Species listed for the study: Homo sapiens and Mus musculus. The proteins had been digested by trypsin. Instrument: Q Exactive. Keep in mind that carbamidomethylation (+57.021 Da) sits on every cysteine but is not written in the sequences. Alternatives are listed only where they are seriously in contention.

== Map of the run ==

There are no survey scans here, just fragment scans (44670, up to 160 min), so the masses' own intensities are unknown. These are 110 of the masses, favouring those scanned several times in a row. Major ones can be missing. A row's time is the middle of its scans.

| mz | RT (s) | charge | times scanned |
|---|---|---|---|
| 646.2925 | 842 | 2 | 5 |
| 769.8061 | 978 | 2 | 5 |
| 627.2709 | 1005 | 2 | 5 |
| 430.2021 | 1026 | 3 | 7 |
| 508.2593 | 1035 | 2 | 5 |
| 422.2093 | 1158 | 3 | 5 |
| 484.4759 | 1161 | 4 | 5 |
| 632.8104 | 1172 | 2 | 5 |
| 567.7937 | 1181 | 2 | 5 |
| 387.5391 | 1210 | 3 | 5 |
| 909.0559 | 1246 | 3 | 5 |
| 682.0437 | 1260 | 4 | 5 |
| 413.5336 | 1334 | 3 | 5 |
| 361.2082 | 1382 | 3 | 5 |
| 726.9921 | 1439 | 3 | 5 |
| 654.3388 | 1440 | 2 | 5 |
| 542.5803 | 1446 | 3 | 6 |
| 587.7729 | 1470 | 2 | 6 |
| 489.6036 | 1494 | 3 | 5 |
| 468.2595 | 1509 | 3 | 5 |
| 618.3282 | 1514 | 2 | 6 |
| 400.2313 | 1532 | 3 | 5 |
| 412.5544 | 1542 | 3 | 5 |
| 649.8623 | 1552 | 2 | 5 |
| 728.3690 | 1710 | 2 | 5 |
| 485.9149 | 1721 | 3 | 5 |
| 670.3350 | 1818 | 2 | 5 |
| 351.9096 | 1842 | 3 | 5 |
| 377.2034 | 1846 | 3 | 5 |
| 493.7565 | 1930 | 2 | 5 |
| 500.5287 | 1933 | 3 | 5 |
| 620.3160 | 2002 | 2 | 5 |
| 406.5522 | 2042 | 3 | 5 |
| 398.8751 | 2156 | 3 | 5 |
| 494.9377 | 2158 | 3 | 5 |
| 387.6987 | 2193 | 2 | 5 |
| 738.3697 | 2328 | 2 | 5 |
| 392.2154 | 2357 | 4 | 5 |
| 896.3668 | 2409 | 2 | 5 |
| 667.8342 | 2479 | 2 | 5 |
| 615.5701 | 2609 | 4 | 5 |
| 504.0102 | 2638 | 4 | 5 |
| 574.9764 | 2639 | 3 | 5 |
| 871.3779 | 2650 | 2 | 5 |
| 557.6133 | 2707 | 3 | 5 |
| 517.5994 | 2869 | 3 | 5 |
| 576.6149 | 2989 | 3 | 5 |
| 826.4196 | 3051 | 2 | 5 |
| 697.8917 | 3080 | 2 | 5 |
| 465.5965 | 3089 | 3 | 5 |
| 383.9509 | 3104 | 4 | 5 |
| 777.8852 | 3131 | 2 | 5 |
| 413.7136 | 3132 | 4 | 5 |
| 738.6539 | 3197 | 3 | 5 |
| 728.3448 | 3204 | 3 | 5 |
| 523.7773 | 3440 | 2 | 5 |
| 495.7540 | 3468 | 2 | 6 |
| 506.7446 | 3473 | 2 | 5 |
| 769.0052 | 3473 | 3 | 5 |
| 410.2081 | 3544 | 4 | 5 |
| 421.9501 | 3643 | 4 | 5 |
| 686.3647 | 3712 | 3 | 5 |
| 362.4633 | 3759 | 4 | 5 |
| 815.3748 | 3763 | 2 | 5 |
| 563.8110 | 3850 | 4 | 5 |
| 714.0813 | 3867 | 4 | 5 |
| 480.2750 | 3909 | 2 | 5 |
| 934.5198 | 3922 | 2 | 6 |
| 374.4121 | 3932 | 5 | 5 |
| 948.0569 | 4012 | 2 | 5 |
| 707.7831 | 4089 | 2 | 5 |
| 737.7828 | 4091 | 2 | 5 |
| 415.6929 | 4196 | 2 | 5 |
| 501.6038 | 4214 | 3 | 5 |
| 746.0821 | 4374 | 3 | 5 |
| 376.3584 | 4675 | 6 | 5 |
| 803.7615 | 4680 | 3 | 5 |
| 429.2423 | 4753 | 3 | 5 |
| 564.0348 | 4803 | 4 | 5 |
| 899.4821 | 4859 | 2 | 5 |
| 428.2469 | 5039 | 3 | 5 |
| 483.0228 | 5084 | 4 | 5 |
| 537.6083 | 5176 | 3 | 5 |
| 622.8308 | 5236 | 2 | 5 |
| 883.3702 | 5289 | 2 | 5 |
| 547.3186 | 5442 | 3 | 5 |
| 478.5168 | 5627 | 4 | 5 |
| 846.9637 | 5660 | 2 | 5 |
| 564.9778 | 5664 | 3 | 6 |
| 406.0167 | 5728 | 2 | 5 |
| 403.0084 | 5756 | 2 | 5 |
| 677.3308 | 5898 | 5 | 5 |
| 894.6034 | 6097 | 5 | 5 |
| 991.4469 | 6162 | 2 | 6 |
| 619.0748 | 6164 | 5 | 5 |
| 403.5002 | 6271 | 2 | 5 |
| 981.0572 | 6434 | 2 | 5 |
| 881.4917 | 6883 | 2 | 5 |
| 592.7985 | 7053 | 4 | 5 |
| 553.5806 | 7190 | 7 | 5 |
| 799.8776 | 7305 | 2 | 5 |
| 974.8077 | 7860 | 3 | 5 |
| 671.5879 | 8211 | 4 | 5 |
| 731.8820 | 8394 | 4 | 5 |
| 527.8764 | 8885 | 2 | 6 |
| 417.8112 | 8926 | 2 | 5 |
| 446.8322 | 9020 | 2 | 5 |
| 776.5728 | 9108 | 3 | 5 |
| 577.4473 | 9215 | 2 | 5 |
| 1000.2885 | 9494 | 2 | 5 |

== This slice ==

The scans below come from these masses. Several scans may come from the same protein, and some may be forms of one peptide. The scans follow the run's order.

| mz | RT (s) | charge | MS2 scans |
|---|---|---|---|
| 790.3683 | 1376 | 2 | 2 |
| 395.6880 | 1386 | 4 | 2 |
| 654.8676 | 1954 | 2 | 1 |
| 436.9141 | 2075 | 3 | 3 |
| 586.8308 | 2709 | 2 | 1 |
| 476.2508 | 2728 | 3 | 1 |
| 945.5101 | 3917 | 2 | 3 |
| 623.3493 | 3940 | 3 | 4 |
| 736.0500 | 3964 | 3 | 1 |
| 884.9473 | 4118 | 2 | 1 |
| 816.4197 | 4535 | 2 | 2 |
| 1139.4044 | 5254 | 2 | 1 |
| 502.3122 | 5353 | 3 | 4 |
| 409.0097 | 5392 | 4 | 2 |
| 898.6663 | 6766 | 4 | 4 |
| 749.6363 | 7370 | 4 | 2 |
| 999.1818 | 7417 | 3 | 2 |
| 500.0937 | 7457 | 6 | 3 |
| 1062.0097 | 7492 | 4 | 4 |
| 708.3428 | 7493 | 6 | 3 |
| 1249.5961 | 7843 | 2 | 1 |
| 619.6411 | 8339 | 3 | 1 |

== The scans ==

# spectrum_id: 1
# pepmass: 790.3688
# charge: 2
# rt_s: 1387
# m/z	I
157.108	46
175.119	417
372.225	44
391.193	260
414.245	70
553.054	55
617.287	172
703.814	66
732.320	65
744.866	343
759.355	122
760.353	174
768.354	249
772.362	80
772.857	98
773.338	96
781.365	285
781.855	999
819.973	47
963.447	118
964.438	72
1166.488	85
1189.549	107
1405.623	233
Hits:
#1 VGTRCCTKPESER	fairly confident
From: Albumin (ALB, P02769, Bos taurus), a common contaminant
Fragment annotation: 157.11 (y1-H2O) | 175.12 (y1) | 391.19 (y3) | 414.25 (b4) | 617.29 (y5) | 703.81 (y11-NH3^2) | 732.32 (y12-NH3^2) | 781.37 (parent-H2O^2) | 781.86 (parent-NH3^2) | 963.45 (b8) | 1166.49 (y9) | 1189.55 (b10) | 1405.62 (b12)

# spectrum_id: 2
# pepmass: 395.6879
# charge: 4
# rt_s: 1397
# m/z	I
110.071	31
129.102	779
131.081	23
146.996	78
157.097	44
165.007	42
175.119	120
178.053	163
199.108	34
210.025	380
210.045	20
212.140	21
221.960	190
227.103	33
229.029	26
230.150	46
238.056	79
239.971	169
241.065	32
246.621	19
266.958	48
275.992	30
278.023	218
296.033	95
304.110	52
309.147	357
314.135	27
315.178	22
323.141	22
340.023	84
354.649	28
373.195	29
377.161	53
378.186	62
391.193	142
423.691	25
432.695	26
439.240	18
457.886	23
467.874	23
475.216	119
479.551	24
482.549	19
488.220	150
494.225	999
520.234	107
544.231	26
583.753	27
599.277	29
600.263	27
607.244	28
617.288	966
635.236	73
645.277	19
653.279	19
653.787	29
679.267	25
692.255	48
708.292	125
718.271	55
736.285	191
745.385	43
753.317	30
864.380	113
Same neutral mass as scan 1, in a different charge state and at about the same time. The peaks in common include that scan's y1, y3 and y5.
Hits:
#1 VGTRCCTKPESER	confident
From: Albumin (ALB, P02769, Bos taurus), a common contaminant
Fragment annotation: 129.10 (a2) | 157.10 (b2) | 175.12 (y1) | 199.11 (internal PE-CO) | 227.10 (internal PE) | 230.15 (a3) | 309.15 (y5^2) | 314.14 (internal PES) | 315.18 (internal GTR) | 373.20 (y6^2) | 391.19 (y3) | 475.22 (y11^3) | 494.23 (y12^3) | 520.23 (y4) | 583.75 (y9^2) | 599.28 (y5-H2O) | 600.26 (y5-NH3) | 617.29 (y5) | 745.39 (y6)

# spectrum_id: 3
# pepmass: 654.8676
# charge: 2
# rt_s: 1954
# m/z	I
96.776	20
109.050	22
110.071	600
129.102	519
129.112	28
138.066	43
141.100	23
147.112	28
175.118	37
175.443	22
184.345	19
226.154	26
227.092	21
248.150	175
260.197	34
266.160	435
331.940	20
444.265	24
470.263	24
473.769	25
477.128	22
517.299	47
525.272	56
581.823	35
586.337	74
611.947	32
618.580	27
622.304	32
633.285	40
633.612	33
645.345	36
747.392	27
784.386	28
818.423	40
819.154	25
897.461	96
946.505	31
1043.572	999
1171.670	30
Hits:
#1 HKPKATEEQLK	confident
From: Albumin (ALB, P02769, Bos taurus), a common contaminant
Fragment annotation: 110.07 (imm. H) | 129.10 (y1-H2O) | 147.11 (y1) | 226.15 (internal KP) | 248.15 (b2-H2O) | 260.20 (y2) | 266.16 (b2) | 473.77 (y8^2) | 517.30 (y4) | 525.27 (b9^2) | 581.82 (b10^2) | 586.34 (y10^2) | 747.39 (y6) | 818.42 (y7) | 946.51 (y8) | 1043.57 (y9) | 1171.67 (y10)

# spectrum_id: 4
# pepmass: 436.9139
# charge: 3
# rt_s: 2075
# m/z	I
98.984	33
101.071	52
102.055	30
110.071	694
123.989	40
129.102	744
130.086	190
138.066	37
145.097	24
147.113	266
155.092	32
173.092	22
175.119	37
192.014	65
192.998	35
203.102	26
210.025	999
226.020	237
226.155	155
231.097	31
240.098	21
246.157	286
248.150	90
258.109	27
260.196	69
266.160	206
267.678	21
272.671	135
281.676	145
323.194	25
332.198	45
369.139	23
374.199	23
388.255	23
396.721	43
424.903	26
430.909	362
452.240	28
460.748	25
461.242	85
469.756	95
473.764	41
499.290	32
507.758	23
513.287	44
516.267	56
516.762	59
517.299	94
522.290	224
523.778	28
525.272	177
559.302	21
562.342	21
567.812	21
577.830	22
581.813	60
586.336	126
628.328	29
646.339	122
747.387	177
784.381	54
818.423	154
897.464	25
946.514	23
Same neutral mass as scan 3, in a different charge state, but 2 min later. The peaks in common include that scan's y1, y2, y4, y6, y7, y8, y8^2 and y10^2.
Hits:
#1 HKPKATEEQLK	confident
From: Albumin (ALB, P02769, Bos taurus), a common contaminant
Fragment annotation: 101.07 (imm. Q) | 102.06 (imm. E) | 110.07 (imm. H) | 129.10 (y1-H2O) | 130.09 (y1-NH3) | 145.10 (internal AT-CO) | 147.11 (y1) | 173.09 (internal AT) | 203.10 (internal TE-CO) | 226.16 (internal KP) | 231.10 (internal TE) | 240.10 (internal EQ-H2O) | 246.16 (b4^2) | 248.15 (b2-H2O) | 258.11 (internal EQ) | 260.20 (y2) | 266.16 (b2) | 272.67 (b5-H2O^2) | 281.68 (b5^2) | 323.19 (b6-H2O^2) | 332.20 (b6^2) | 374.20 (y6^2) | 388.26 (y3) | 396.72 (b7^2) | 430.91 (parent-H2O^3) | 452.24 (b8-H2O^2) | 461.24 (b8^2) | 473.76 (y8^2) | 499.29 (y4-H2O) | 513.29 (y9-H2O^2) | 516.27 (b9-H2O^2) | 516.76 (b9-NH3^2) | 517.30 (y4) | 522.29 (y9^2) | 525.27 (b9^2) | 562.34 (b5) | 581.81 (b10^2) | 586.34 (y10^2) | 628.33 (y5-H2O) | 646.34 (y5) | 747.39 (y6) | 818.42 (y7) | 946.51 (y8)

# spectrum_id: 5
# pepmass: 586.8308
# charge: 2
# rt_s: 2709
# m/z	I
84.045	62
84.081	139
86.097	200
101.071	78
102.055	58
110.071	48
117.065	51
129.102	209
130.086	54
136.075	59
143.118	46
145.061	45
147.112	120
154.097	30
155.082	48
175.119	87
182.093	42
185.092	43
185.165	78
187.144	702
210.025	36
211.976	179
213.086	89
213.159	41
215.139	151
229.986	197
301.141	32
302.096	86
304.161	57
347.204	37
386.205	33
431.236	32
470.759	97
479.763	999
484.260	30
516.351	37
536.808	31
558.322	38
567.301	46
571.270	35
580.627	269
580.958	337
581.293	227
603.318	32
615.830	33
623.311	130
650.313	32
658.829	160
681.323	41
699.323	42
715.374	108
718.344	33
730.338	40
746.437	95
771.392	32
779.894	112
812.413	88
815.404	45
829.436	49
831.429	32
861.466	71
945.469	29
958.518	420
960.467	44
Hits:
#1 TLPDTEKQIK	confident
From: Albumin (ALB, P02769, Bos taurus), a common contaminant
Fragment annotation: 84.05 (imm. E-H2O) | 84.08 (imm. K-NH3) | 86.10 (imm. L/I) | 101.07 (imm. Q) | 102.06 (imm. E) | 129.10 (y1-H2O) | 130.09 (y1-NH3) | 147.11 (y1) | 185.09 (internal PD-CO) | 187.14 (a2) | 213.09 (internal PD) | 215.14 (b2) | 386.21 (internal EKQ) | 431.24 (y7^2) | 470.76 (y8-H2O^2) | 479.76 (y8^2) | 516.35 (y4) | 571.27 (internal PDTEK) | 746.44 (y6) | 861.47 (y7) | 958.52 (y8)

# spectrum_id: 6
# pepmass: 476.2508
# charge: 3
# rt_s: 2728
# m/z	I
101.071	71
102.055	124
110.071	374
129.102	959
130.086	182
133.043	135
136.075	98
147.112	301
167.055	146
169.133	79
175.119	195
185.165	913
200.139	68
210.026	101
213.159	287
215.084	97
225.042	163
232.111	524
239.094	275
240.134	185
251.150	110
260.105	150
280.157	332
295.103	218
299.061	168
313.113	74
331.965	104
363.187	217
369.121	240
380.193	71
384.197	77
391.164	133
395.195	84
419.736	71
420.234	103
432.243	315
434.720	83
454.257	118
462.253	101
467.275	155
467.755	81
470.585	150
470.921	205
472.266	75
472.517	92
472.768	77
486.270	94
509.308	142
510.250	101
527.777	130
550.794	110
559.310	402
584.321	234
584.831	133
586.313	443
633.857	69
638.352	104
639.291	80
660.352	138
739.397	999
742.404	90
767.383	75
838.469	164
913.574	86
Hits:
#1 CVLHEKTPVSEK	confident
From: Albumin (ALB, P02769, Bos taurus), a common contaminant
Fragment annotation: 102.06 (imm. E) | 110.07 (imm. H) | 129.10 (y1-H2O) | 130.09 (y1-NH3) | 133.04 (a1) | 147.11 (y1) | 232.11 (a2) | 260.11 (b2) | 280.16 (y5^2) | 363.19 (y3) | 380.19 (internal LHE) | 384.20 (b6^2) | 434.72 (b7^2) | 462.25 (y4) | 510.25 (b4) | 527.78 (y9^2) | 559.31 (y5) | 584.32 (y10^2) | 633.86 (y11^2) | 639.29 (b5) | 660.35 (y6) | 767.38 (b6)

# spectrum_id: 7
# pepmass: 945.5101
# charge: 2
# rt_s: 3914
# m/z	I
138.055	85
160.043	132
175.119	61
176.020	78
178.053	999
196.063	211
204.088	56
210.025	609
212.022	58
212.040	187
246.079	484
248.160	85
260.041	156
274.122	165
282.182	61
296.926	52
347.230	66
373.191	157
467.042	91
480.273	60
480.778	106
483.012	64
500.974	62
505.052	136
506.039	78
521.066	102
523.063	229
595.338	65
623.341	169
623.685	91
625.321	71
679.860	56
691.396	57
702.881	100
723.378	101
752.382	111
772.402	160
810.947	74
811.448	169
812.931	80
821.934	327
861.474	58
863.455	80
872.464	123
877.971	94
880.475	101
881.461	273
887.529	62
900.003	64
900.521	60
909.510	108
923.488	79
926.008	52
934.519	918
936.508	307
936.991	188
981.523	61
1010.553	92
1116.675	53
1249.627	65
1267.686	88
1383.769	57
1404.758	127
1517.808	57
Hits:
#1 LCVLHEKTPVSEKVTK + a sodium ion in place of a proton (+21.982 Da) (site open)	fairly confident
From: Albumin (ALB, P02769, Bos taurus), a common contaminant
Fragment annotation: 248.16 (y2) | 274.12 (b2) | 347.23 (y3) | 373.19 (b3) | 595.34 (a5) | 623.34 (b5) | 702.88 (y12^2) | 752.38 (b6) | 772.40 (b13^2) | 812.93 (b14-H2O^2) | 821.93 (b14^2) | 863.46 (b7-NH3) | 872.46 (b15^2) | 880.48 (b7) | 909.51 (y8) | 936.51 (parent-H2O^2) | 936.99 (parent-NH3^2) | 981.52 (b8) | 1010.55 (y9) | 1267.69 (y11) | 1404.76 (y12) | 1517.81 (y13)

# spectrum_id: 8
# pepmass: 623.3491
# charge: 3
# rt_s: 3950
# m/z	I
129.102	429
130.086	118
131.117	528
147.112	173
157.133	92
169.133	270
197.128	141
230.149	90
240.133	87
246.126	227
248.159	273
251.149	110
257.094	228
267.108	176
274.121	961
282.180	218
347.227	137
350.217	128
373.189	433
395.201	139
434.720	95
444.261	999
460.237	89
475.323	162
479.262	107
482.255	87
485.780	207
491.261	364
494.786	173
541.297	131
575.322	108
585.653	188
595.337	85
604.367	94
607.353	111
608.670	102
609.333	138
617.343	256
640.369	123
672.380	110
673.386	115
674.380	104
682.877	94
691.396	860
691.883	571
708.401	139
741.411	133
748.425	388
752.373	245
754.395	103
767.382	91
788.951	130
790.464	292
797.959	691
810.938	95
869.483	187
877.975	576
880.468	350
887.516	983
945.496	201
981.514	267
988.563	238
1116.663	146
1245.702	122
Against scan 7, this peptide measures about 21.98 Da lighter. Shared peaks include that scan's b2, b3, b6, b7, b8, y2 and y3. Moved by the same mass, divided by the ion's charge: that scan's b14^2 to 810.94, y8 to 887.52, y9 to 988.56, y11 to 1245.70, y12^2 to 691.88.
Hits:
#1 LCVLHEKTPVSEKVTK	confident
From: Albumin (ALB, P02769, Bos taurus), a common contaminant
Fragment annotation: 129.10 (y1-H2O) | 130.09 (y1-NH3) | 147.11 (y1) | 169.13 (internal PV-CO) | 197.13 (internal PV) | 230.15 (y2-H2O) | 246.13 (a2) | 248.16 (y2) | 251.15 (internal LH) | 267.11 (internal HE) | 274.12 (b2) | 347.23 (y3) | 350.22 (internal VLH) | 373.19 (b3) | 395.20 (internal HEK) | 444.26 (y8^2) | 475.32 (y4) | 479.26 (internal VLHE) | 482.26 (b8-H2O^2) | 485.78 (y9-H2O^2) | 491.26 (b8^2) | 494.79 (y9^2) | 541.30 (internal PVSEK) | 585.65 (y15^3) | 604.37 (y5) | 617.34 (parent-H2O^3) | 673.39 (y6-H2O) | 682.88 (y12-H2O^2) | 691.40 (y6) | 691.88 (y12^2) | 748.43 (y13^2) | 752.37 (b6) | 788.95 (y14-H2O^2) | 790.46 (y7) | 797.96 (y14^2) | 810.94 (b14^2) | 877.98 (y15^2) | 880.47 (b7) | 887.52 (y8) | 981.51 (b8) | 988.56 (y9) | 1116.66 (y10) | 1245.70 (y11)

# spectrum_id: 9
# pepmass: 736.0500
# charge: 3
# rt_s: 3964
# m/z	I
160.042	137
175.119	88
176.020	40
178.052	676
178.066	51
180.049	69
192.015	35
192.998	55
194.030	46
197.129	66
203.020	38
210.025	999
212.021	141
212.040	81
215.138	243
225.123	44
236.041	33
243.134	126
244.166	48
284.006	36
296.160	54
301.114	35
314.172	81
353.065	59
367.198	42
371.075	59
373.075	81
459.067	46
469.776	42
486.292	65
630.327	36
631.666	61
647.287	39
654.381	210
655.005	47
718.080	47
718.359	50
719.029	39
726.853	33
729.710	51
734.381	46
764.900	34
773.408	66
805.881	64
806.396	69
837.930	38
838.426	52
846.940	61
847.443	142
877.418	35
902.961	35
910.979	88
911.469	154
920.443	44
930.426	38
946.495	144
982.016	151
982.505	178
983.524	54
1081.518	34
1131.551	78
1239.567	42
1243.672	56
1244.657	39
Hits:
#1 ELAAGAFGTKKPNADEMKQAK picked at isotope +1	fairly confident
From: Helicase-like transcription factor (HLTF, Q14527)
Fragment annotation: 215.14 (a2) | 225.12 (b2-H2O) | 243.13 (b2) | 296.16 (b3-H2O) | 301.11 (internal NAD) | 314.17 (b3) | 367.20 (b4-H2O) | 630.33 (y11^2) | 655.01 (y19^3) | 729.71 (parent-H2O^3) | 734.38 (y6) | 764.90 (y14-NH3^2) | 773.41 (y14^2) | 837.93 (y15-H2O^2) | 838.43 (y15-NH3^2) | 846.94 (y15^2) | 847.44 (y15^2 M+1) | 910.98 (y17^2) | 920.44 (y8) | 946.50 (b10) | 982.02 (y19^2) | 1131.55 (y10)

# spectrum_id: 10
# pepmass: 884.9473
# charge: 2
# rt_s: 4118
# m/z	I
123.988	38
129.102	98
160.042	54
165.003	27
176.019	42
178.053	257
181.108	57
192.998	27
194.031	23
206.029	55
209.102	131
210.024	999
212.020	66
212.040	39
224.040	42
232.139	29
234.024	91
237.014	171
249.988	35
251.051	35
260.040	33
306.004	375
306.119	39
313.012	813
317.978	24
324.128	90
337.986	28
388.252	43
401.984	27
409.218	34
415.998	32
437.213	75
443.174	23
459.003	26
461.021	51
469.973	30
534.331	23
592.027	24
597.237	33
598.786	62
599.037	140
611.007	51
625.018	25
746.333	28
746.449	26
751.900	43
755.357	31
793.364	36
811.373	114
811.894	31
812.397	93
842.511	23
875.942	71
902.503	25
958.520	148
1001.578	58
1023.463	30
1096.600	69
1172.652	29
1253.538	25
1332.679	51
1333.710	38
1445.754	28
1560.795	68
Against scan 5, this peptide measures about 596.23 Da heavier. Shared peaks include that scan's y6 and y8. Shifted by that mass: scan 5's b2 to 811.37 (b7 here).
Hits:
#1 HADICTLPDTEKQIK	confident
From: Albumin (ALB, P02769, Bos taurus), a common contaminant
Fragment annotation: 129.10 (y1-H2O) | 181.11 (a2) | 209.10 (b2) | 306.12 (b3-H2O) | 324.13 (b3) | 388.25 (y3) | 409.22 (a4) | 437.21 (b4) | 443.17 (internal PDTE) | 597.24 (b5) | 746.45 (y6) | 755.36 (b13^2) | 793.36 (b7-H2O) | 811.37 (b7) | 811.89 (b14^2) | 875.94 (parent-H2O^2) | 958.52 (y8) | 1023.46 (b9) | 1172.65 (y10) | 1253.54 (b11) | 1332.68 (y11) | 1445.75 (y12) | 1560.80 (y13)

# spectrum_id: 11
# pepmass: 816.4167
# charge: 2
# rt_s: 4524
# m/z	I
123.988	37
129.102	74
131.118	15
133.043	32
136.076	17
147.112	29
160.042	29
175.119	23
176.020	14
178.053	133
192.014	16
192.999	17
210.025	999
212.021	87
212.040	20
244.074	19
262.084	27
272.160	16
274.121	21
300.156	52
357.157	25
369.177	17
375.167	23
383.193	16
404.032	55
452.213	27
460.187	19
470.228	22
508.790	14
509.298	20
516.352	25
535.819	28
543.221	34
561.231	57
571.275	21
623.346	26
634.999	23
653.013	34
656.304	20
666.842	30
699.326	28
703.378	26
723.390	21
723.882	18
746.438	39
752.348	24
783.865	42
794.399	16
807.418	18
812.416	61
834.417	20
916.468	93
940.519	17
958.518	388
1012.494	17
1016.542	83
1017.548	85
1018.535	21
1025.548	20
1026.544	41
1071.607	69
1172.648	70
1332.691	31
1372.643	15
Relative to scan 10, this peptide measures about 137.06 Da lighter. Shared peaks include that scan's y6, y8, y10 and y11. Moved by the same mass: that scan's b4 to 300.16 (b3 here), b5 to 460.19 (b4 here).
Hits:
#1 ADICTLPDTEKQIK	confident
From: Albumin (ALB, P02769, Bos taurus), a common contaminant
Fragment annotation: 129.10 (y1-H2O) | 133.04 (imm. C(cam)) | 147.11 (y1) | 272.16 (a3) | 300.16 (b3) | 357.16 (internal ICT-H2O) | 375.17 (internal ICT) | 460.19 (b4) | 516.35 (y4) | 543.22 (b5-H2O) | 561.23 (b5) | 571.28 (internal PDTEK) | 656.30 (b6-H2O) | 666.84 (y11^2) | 699.33 (internal PDTEKQ) | 723.39 (y12^2) | 746.44 (y6) | 807.42 (parent-H2O^2) | 940.52 (y8-H2O) | 958.52 (y8) | 1071.61 (y9) | 1172.65 (y10) | 1332.69 (y11) | 1372.64 (b12)

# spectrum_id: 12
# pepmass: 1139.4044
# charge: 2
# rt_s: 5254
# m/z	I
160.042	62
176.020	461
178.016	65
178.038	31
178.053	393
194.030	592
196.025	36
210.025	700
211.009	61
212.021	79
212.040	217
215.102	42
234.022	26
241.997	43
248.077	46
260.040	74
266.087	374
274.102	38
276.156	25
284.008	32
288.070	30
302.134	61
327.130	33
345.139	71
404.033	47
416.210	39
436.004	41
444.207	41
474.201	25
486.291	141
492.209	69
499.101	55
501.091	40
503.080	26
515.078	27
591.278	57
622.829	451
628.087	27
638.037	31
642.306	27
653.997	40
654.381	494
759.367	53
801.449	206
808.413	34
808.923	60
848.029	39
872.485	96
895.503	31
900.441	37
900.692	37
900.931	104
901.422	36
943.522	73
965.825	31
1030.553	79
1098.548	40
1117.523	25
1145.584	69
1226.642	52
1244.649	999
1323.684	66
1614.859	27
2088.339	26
Hits: unidentified

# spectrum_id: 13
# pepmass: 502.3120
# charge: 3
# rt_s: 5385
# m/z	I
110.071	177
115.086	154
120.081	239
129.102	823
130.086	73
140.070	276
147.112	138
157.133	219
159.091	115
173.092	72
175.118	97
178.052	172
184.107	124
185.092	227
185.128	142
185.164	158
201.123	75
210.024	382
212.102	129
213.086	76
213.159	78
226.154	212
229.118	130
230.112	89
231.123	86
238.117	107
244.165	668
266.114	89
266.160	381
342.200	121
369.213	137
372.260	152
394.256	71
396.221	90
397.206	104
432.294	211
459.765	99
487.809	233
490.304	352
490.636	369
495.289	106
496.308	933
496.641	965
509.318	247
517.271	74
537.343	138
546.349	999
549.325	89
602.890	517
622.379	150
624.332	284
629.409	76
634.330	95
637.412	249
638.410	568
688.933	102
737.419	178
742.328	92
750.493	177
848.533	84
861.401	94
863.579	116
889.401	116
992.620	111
Hits:
#1 QTALVELLKHKPK	confident
From: Albumin (ALB, P02769, Bos taurus), a common contaminant
Fragment annotation: 110.07 (imm. H) | 129.10 (y1-H2O) | 130.09 (y1-NH3) | 147.11 (y1) | 157.13 (internal AL-CO) | 173.09 (internal TA) | 185.13 (internal AL) | 185.16 (internal LV-CO) | 201.12 (internal VE-CO) | 212.10 (b2-H2O) | 213.09 (b2-NH3) | 213.16 (internal LV) | 226.15 (y2-H2O) | 229.12 (internal VE) | 230.11 (b2) | 244.17 (y2) | 266.16 (internal KH) | 342.20 (internal LVE) | 372.26 (y3) | 394.26 (internal KHK) | 396.22 (b4-H2O) | 397.21 (b4-NH3) | 432.29 (y7^2) | 487.81 (y8-H2O^2) | 495.29 (b5-H2O) | 496.31 (parent-H2O^3) | 496.64 (parent-H2O^3 M+1) | 509.32 (y4) | 537.34 (y9-H2O^2) | 546.35 (y9^2) | 602.89 (y10^2) | 622.38 (b11-H2O^2) | 624.33 (b6-H2O) | 629.41 (y11-H2O^2) | 637.41 (y5) | 638.41 (y11^2) | 688.93 (y12^2) | 737.42 (b7-H2O) | 750.49 (y6) | 863.58 (y7) | 992.62 (y8)

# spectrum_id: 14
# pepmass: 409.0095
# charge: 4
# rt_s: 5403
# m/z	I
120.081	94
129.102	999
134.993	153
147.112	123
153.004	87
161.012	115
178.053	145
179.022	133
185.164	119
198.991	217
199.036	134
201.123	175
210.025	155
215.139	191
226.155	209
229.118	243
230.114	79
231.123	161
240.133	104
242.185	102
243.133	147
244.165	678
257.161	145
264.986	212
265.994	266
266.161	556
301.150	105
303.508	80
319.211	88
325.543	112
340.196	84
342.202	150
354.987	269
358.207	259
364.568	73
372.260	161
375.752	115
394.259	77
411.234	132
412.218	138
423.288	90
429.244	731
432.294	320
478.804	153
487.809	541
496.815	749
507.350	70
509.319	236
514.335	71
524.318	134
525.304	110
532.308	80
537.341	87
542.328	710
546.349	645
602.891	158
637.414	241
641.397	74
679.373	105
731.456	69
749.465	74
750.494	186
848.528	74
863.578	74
Compared with scan 13, the neutral mass is about 128.09 Da heavier. Shared peaks include that scan's y3, y4, y5, y6, y7, y7^2, y9^2 and y10^2. Moved by the same mass: that scan's b2 to 358.21 (b3 here).
Hits:
#1 KQTALVELLKHKPK	confident
From: Albumin (ALB, P02769, Bos taurus), a common contaminant
Fragment annotation: 120.08 (b2-H2O^2) | 129.10 (y1-H2O) | 147.11 (y1) | 201.12 (internal VE-CO) | 215.14 (internal EL-CO) | 226.16 (y2-H2O) | 229.12 (internal VE) | 230.11 (internal QT) | 240.13 (b2-NH3) | 242.19 (internal LK) | 243.13 (internal EL) | 244.17 (y2) | 257.16 (b2) | 266.16 (internal KH) | 301.15 (internal QTA) | 319.21 (y5^2) | 340.20 (b3-H2O) | 342.20 (internal LVE) | 358.21 (b3) | 364.57 (y9^3) | 372.26 (y3) | 375.75 (y6^2) | 411.23 (b4-H2O) | 412.22 (b4-NH3) | 429.24 (b4) | 432.29 (y7^2) | 487.81 (y8-H2O^2) | 496.82 (y8^2) | 509.32 (y4) | 514.34 (a5) | 524.32 (b5-H2O) | 525.30 (b5-NH3) | 537.34 (y9-H2O^2) | 542.33 (b5) | 546.35 (y9^2) | 602.89 (y10^2) | 637.41 (y5) | 641.40 (b6) | 750.49 (y6) | 863.58 (y7)

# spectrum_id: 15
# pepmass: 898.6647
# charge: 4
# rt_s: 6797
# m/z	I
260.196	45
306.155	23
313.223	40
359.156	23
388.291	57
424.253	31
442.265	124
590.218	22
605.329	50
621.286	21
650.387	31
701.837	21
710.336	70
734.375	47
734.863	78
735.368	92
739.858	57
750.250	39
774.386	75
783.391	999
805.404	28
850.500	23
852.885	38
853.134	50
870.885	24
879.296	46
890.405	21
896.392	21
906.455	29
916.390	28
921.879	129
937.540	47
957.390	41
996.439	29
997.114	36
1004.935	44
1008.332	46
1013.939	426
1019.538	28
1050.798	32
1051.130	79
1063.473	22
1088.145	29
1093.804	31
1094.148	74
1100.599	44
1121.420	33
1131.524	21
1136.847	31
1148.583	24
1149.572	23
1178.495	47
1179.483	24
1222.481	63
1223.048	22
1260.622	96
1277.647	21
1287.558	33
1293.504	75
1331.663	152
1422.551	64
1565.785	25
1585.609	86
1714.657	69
Hits:
#1 LAKEYEATLEECCAKDDPHACYSTVFDKLK	confident
From: Albumin (ALB, P02769, Bos taurus), a common contaminant
Fragment annotation: 260.20 (y2) | 306.16 (internal PHA) | 313.22 (b3) | 359.16 (internal KDD) | 388.29 (y3) | 424.25 (b4-H2O) | 442.27 (b4) | 605.33 (b5) | 650.39 (y5) | 734.38 (b6) | 734.86 (y12^2) | 735.37 (y12^2 M+1) | 774.39 (y13-H2O^2) | 783.39 (y13^2) | 805.40 (b7) | 850.50 (y7) | 890.41 (b15-NH3^2) | 906.46 (b8) | 937.54 (y8) | 996.44 (y25^3) | 1004.94 (b17-H2O^2) | 1013.94 (b17^2) | 1019.54 (b9) | 1050.80 (y26^3) | 1051.13 (y26^3 M+1) | 1093.80 (y27^3) | 1094.15 (y27^3 M+1) | 1100.60 (y9) | 1148.58 (b10) | 1260.62 (y10) | 1331.66 (y11) | 1565.79 (y13)

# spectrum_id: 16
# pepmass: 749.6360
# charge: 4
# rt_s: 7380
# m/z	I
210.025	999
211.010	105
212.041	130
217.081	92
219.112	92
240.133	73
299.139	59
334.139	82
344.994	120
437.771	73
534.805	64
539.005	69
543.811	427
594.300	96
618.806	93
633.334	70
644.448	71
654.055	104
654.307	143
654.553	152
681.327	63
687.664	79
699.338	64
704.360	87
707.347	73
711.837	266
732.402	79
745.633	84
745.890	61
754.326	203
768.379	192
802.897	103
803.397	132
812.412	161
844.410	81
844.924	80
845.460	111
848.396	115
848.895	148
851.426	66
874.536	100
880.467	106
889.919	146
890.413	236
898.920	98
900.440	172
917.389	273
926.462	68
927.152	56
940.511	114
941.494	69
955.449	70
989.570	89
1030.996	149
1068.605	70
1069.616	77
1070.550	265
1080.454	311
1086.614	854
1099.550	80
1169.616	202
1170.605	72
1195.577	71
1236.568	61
Hits:
#1 AFDEKLFTFHADICTLPDTEKQIKK	confident
From: Albumin (ALB, P02769, Bos taurus), a common contaminant
Fragment annotation: 219.11 (b2) | 334.14 (b3) | 437.77 (y7^2) | 534.81 (y9-H2O^2) | 543.81 (y9^2) | 618.81 (b10^2) | 644.45 (y5) | 704.36 (b6) | 711.84 (b12^2) | 768.38 (b13^2) | 848.40 (b14^2) | 848.90 (b14^2 M+1) | 851.43 (b7) | 874.54 (y7) | 880.47 (y15^2) | 889.92 (b15-H2O^2) | 890.41 (b15-NH3^2) | 898.92 (b15^2) | 989.57 (y8) | 1068.61 (y9-H2O) | 1069.62 (y9-H2O M+1) | 1086.61 (y9) | 1099.55 (b9)

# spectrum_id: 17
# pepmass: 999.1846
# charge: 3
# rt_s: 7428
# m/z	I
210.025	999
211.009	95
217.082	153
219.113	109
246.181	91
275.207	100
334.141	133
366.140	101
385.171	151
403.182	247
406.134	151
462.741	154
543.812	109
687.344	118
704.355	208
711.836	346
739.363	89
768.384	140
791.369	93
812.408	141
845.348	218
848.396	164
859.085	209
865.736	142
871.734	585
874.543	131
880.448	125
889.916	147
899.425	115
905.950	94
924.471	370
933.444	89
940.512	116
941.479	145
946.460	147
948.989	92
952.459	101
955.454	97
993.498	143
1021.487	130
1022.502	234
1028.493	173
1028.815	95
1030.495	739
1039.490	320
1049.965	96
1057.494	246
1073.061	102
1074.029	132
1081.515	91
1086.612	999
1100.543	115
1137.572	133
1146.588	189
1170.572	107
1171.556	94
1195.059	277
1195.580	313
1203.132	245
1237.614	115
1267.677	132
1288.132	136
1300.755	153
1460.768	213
Same neutral mass as scan 16, at another charge. The peaks in common include scan 16's b3, b6, b12^2, b13^2, b14^2, y7, y9 and y9^2.
Hits:
#1 AFDEKLFTFHADICTLPDTEKQIKK	confident
From: Albumin (ALB, P02769, Bos taurus), a common contaminant
Fragment annotation: 219.11 (b2) | 275.21 (y2) | 334.14 (b3) | 543.81 (y9^2) | 687.34 (b6-NH3) | 704.36 (b6) | 711.84 (b12^2) | 768.38 (b13^2) | 848.40 (b14^2) | 874.54 (y7) | 889.92 (b15-H2O^2) | 946.46 (b16-H2O^2) | 948.99 (y16^2) | 952.46 (b8) | 955.45 (b16^2) | 993.50 (parent-NH3^3) | 1073.06 (y18^2) | 1081.52 (b9-H2O) | 1086.61 (y9) | 1137.57 (y19-H2O^2) | 1146.59 (y19^2) | 1203.13 (y20^2) | 1300.76 (y11) | 1460.77 (y12)

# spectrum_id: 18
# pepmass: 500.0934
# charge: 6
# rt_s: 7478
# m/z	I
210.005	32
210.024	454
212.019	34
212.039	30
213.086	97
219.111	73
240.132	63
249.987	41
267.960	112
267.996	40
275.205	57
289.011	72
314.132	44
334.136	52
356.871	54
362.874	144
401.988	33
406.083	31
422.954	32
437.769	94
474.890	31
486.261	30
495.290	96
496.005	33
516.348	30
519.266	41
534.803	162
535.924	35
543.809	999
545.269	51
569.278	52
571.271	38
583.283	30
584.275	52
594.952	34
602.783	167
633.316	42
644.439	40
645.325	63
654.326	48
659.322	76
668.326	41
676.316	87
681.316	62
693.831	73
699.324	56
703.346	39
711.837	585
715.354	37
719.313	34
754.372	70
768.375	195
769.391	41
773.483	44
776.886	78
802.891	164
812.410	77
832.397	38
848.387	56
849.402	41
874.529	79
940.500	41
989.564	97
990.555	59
Same neutral mass as scan 16, at another charge, but 2 min later. The peaks in common include that scan's b12^2, b13^2, b14^2, y5, y7, y7^2, y8 and y9^2.
Hits:
#1 AFDEKLFTFHADICTLPDTEKQIKK	confident
From: Albumin (ALB, P02769, Bos taurus), a common contaminant
Fragment annotation: 213.09 (internal PD) | 219.11 (b2) | 275.21 (y2) | 314.13 (internal PDT) | 334.14 (b3) | 362.87 (y9^3) | 437.77 (y7^2) | 474.89 (b12^3) | 495.29 (y8^2) | 516.35 (y4) | 534.80 (y9-H2O^2) | 543.81 (y9^2) | 571.27 (internal PDTEK) | 644.44 (y5) | 645.33 (b11-H2O^2) | 654.33 (b11^2) | 699.32 (internal PDTEKQ) | 711.84 (b12^2) | 768.38 (b13^2) | 773.48 (y6) | 848.39 (b14^2) | 874.53 (y7) | 989.56 (y8)

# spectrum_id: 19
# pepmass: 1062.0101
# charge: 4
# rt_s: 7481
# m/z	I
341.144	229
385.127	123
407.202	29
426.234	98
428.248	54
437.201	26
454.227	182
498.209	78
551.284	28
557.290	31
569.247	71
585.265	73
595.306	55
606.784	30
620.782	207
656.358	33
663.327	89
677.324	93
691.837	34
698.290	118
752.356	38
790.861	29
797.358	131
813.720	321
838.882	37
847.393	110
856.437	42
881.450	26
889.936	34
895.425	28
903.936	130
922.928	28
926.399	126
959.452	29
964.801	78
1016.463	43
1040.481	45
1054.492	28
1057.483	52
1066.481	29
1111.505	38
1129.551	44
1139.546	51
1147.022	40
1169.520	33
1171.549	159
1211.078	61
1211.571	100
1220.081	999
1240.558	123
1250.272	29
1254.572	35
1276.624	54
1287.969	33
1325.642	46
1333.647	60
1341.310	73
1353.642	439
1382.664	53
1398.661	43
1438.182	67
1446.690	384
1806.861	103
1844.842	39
Hits:
#1 SHCIAEVEKDAIPENLPPLTADFAEDKDVCKNYQEAK	confident
From: Albumin (ALB, P02769, Bos taurus), a common contaminant
Fragment annotation: 341.14 (internal PEN) | 385.13 (b3) | 428.25 (internal KDAI) | 454.23 (internal IPEN) | 498.21 (b4) | 551.28 (internal PENLP) | 569.25 (b5) | 585.27 (b10^2) | 595.31 (internal PPLTAD) | 620.78 (b11^2) | 677.32 (b12^2) | 691.84 (y11^2) | 698.29 (b6) | 752.36 (y6) | 797.36 (b7) | 813.72 (y21^3) | 838.88 (b15-NH3^2) | 847.39 (b15^2) | 895.43 (b16-NH3^2) | 903.94 (b16^2) | 922.93 (y15^2) | 926.40 (b8) | 964.80 (y25^3) | 1040.48 (y8) | 1054.49 (b9) | 1057.48 (y18-H2O^2) | 1066.48 (y18^2) | 1139.55 (y9) | 1169.52 (b10) | 1171.55 (y20^2) | 1211.08 (y21-H2O^2) | 1211.57 (y21-NH3^2) | 1220.08 (y21^2) | 1240.56 (b11) | 1254.57 (y10) | 1276.62 (y22^2) | 1325.64 (a12) | 1333.65 (y23^2) | 1353.64 (b12) | 1382.66 (y11) | 1438.18 (y25-NH3^2) | 1446.69 (y25^2) | 1806.86 (b16) | 1844.84 (y15)

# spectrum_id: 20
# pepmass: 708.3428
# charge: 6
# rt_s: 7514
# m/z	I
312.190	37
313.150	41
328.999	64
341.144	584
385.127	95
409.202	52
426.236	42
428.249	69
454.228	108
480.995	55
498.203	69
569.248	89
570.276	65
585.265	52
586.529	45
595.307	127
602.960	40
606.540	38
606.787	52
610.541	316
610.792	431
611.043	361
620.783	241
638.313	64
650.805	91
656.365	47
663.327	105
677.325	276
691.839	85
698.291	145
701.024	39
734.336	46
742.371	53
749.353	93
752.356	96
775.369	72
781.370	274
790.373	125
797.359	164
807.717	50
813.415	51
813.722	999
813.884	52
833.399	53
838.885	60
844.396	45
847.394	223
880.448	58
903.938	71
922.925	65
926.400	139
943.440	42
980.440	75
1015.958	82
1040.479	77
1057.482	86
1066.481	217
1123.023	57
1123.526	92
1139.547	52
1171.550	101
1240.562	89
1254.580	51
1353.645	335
Same neutral mass as scan 19, at another charge. Shared peaks include scan 19's y8, y9, y10, y11^2, y15^2, y18^2, y20^2 and y21^3.
Hits:
#1 SHCIAEVEKDAIPENLPPLTADFAEDKDVCKNYQEAK	confident
From: Albumin (ALB, P02769, Bos taurus), a common contaminant
Fragment annotation: 312.19 (internal PLT) | 341.14 (internal PEN) | 385.13 (b3) | 428.25 (internal KDAI) | 454.23 (internal IPEN) | 569.25 (b5) | 570.28 (y9^2) | 585.27 (b10^2) | 595.31 (internal PPLTAD) | 602.96 (b16^3) | 620.78 (b11^2) | 638.31 (y5) | 677.33 (b12^2) | 691.84 (y11^2) | 698.29 (b6) | 749.35 (y12^2) | 752.36 (y6) | 781.37 (y20^3) | 790.37 (b14^2) | 797.36 (b7) | 813.72 (y21^3) | 838.89 (b15-NH3^2) | 847.39 (b15^2) | 880.45 (y7) | 903.94 (b16^2) | 922.93 (y15^2) | 926.40 (b8) | 980.44 (y16^2) | 1015.96 (y17^2) | 1040.48 (y8) | 1057.48 (y18-H2O^2) | 1066.48 (y18^2) | 1123.02 (y19^2) | 1123.53 (y19^2 M+1) | 1139.55 (y9) | 1171.55 (y20^2) | 1240.56 (b11) | 1254.58 (y10) | 1353.65 (b12)

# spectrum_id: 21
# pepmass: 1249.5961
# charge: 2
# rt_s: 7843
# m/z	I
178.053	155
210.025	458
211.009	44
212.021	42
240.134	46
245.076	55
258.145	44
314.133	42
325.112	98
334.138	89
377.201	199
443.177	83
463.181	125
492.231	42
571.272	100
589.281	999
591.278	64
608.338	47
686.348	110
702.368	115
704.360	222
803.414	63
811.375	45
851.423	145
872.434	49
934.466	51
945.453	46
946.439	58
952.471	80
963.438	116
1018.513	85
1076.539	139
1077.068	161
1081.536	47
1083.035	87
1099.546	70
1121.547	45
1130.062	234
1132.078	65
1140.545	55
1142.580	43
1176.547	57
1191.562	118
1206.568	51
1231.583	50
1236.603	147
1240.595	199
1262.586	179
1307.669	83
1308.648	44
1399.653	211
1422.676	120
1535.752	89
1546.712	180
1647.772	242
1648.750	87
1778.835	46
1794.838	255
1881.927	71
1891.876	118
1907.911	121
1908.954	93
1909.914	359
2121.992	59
Against scan 16, this peptide measures about 497.34 Da lighter. The peaks in common include that scan's b3, b6, b7 and b9. Moved by the same mass: scan 16's y7 to 377.20 (y3 here), y8 to 492.23 (y4 here), y9 to 589.28 (y5 here).
Hits:
#1 AFDEKLFTFHADICTLPDTEK	confident
From: Albumin (ALB, P02769, Bos taurus), a common contaminant
Fragment annotation: 245.08 (internal DE) | 258.15 (y2-H2O) | 314.13 (internal PDT) | 334.14 (b3) | 377.20 (y3) | 443.18 (internal PDTE) | 463.18 (b4) | 492.23 (y4) | 571.27 (y5-H2O) | 589.28 (y5) | 591.28 (b5) | 686.35 (b6-H2O) | 702.37 (y6) | 704.36 (b6) | 803.41 (y7) | 851.42 (b7) | 934.47 (b8-H2O) | 946.44 (b16-H2O^2) | 952.47 (b8) | 963.44 (y8) | 1018.51 (y17^2) | 1076.54 (y9) | 1081.54 (b9-H2O) | 1083.04 (y18^2) | 1099.55 (b9) | 1140.55 (y19^2) | 1176.55 (b20^2) | 1191.56 (y10) | 1236.60 (b10) | 1240.60 (parent-H2O^2) | 1262.59 (y11) | 1399.65 (y12) | 1422.68 (b12) | 1535.75 (b13) | 1546.71 (y13) | 1647.77 (y14) | 1778.84 (b15-H2O) | 1794.84 (y15) | 1881.93 (a16) | 1891.88 (b16-H2O) | 1907.91 (y16) | 1909.91 (b16) | 2121.99 (b18)

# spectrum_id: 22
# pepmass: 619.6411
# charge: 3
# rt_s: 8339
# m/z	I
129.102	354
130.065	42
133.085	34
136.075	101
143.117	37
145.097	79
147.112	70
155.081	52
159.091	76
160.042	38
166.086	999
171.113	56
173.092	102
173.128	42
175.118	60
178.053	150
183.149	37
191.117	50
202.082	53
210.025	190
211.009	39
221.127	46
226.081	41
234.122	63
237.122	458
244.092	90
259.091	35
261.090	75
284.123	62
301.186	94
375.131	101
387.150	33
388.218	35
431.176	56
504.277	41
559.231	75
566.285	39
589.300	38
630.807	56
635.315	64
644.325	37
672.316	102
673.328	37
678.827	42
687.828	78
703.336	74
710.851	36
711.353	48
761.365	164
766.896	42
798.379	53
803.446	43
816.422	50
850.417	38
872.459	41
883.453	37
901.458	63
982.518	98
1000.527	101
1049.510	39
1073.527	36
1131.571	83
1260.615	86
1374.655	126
Hits:
#1 ATEEQLKTVMENFVAF	confident
From: Albumin (ALB, P02769, Bos taurus), a common contaminant
Fragment annotation: 143.12 (internal VA-CO) | 145.10 (a2) | 155.08 (b2-H2O) | 166.09 (y1) | 171.11 (internal VA) | 173.09 (b2) | 226.08 (internal EN-H2O) | 237.12 (y2) | 244.09 (internal EN) | 259.09 (internal EE) | 261.09 (internal ME) | 284.12 (b3-H2O) | 375.13 (internal MEN) | 387.15 (internal EEQ) | 431.18 (b4) | 559.23 (b5) | 566.29 (b10^2) | 630.81 (b11^2) | 644.33 (a6) | 672.32 (b6) | 678.83 (b12-H2O^2) | 687.83 (b12^2) | 761.37 (b13^2) | 883.45 (b8-H2O) | 901.46 (b8) | 982.52 (b9-H2O) | 1000.53 (b9) | 1131.57 (b10) | 1260.62 (b11) | 1374.66 (b12)

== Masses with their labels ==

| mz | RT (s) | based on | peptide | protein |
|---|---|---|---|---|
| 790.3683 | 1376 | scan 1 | VGTRCCTKPESER | ALB of Bos taurus, a contaminant |
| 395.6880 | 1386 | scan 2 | VGTRCCTKPESER | ALB of Bos taurus, a contaminant |
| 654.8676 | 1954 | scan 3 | HKPKATEEQLK | ALB of Bos taurus, a contaminant |
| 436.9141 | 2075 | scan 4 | HKPKATEEQLK | ALB of Bos taurus, a contaminant |
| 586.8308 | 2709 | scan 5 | TLPDTEKQIK | ALB of Bos taurus, a contaminant |
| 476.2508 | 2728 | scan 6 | CVLHEKTPVSEK | ALB of Bos taurus, a contaminant |
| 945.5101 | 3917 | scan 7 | LCVLHEKTPVSEKVTK with a sodium ion in place of a proton (+21.982 Da) (unlocalised) | ALB of Bos taurus, a contaminant |
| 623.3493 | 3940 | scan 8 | LCVLHEKTPVSEKVTK | ALB of Bos taurus, a contaminant |
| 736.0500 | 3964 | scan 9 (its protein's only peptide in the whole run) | ELAAGAFGTKKPNADEMKQAK picked at isotope +1 | HLTF (rests on one peptide) |
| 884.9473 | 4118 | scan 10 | HADICTLPDTEKQIK | ALB of Bos taurus, a contaminant |
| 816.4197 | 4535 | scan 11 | ADICTLPDTEKQIK | ALB of Bos taurus, a contaminant |
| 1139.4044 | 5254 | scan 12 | unknown | - |
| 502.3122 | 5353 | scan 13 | QTALVELLKHKPK | ALB of Bos taurus, a contaminant |
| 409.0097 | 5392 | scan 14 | KQTALVELLKHKPK | ALB of Bos taurus, a contaminant |
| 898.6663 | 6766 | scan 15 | LAKEYEATLEECCAKDDPHACYSTVFDKLK | ALB of Bos taurus, a contaminant |
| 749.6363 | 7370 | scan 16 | AFDEKLFTFHADICTLPDTEKQIKK | ALB of Bos taurus, a contaminant |
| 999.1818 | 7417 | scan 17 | AFDEKLFTFHADICTLPDTEKQIKK | ALB of Bos taurus, a contaminant |
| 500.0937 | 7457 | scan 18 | AFDEKLFTFHADICTLPDTEKQIKK | ALB of Bos taurus, a contaminant |
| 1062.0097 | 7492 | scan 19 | SHCIAEVEKDAIPENLPPLTADFAEDKDVCKNYQEAK | ALB of Bos taurus, a contaminant |
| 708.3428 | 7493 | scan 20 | SHCIAEVEKDAIPENLPPLTADFAEDKDVCKNYQEAK | ALB of Bos taurus, a contaminant |
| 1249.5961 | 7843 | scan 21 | AFDEKLFTFHADICTLPDTEK | ALB of Bos taurus, a contaminant |
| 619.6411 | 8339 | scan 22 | ATEEQLKTVMENFVAF | ALB of Bos taurus, a contaminant |

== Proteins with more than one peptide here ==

- Scans 1, 2, 3, 4, 5, 6, 7, 8, 10, 11, 13, 14, 15, 16, 17, 18, 19, 20, 21 and 22: 14 peptides of Albumin (ALB, P02769, Bos taurus), a common contaminant. These scans cover residues 310-346, 372-401, 456-468, 483-498 and 524-577 of its 607 residues.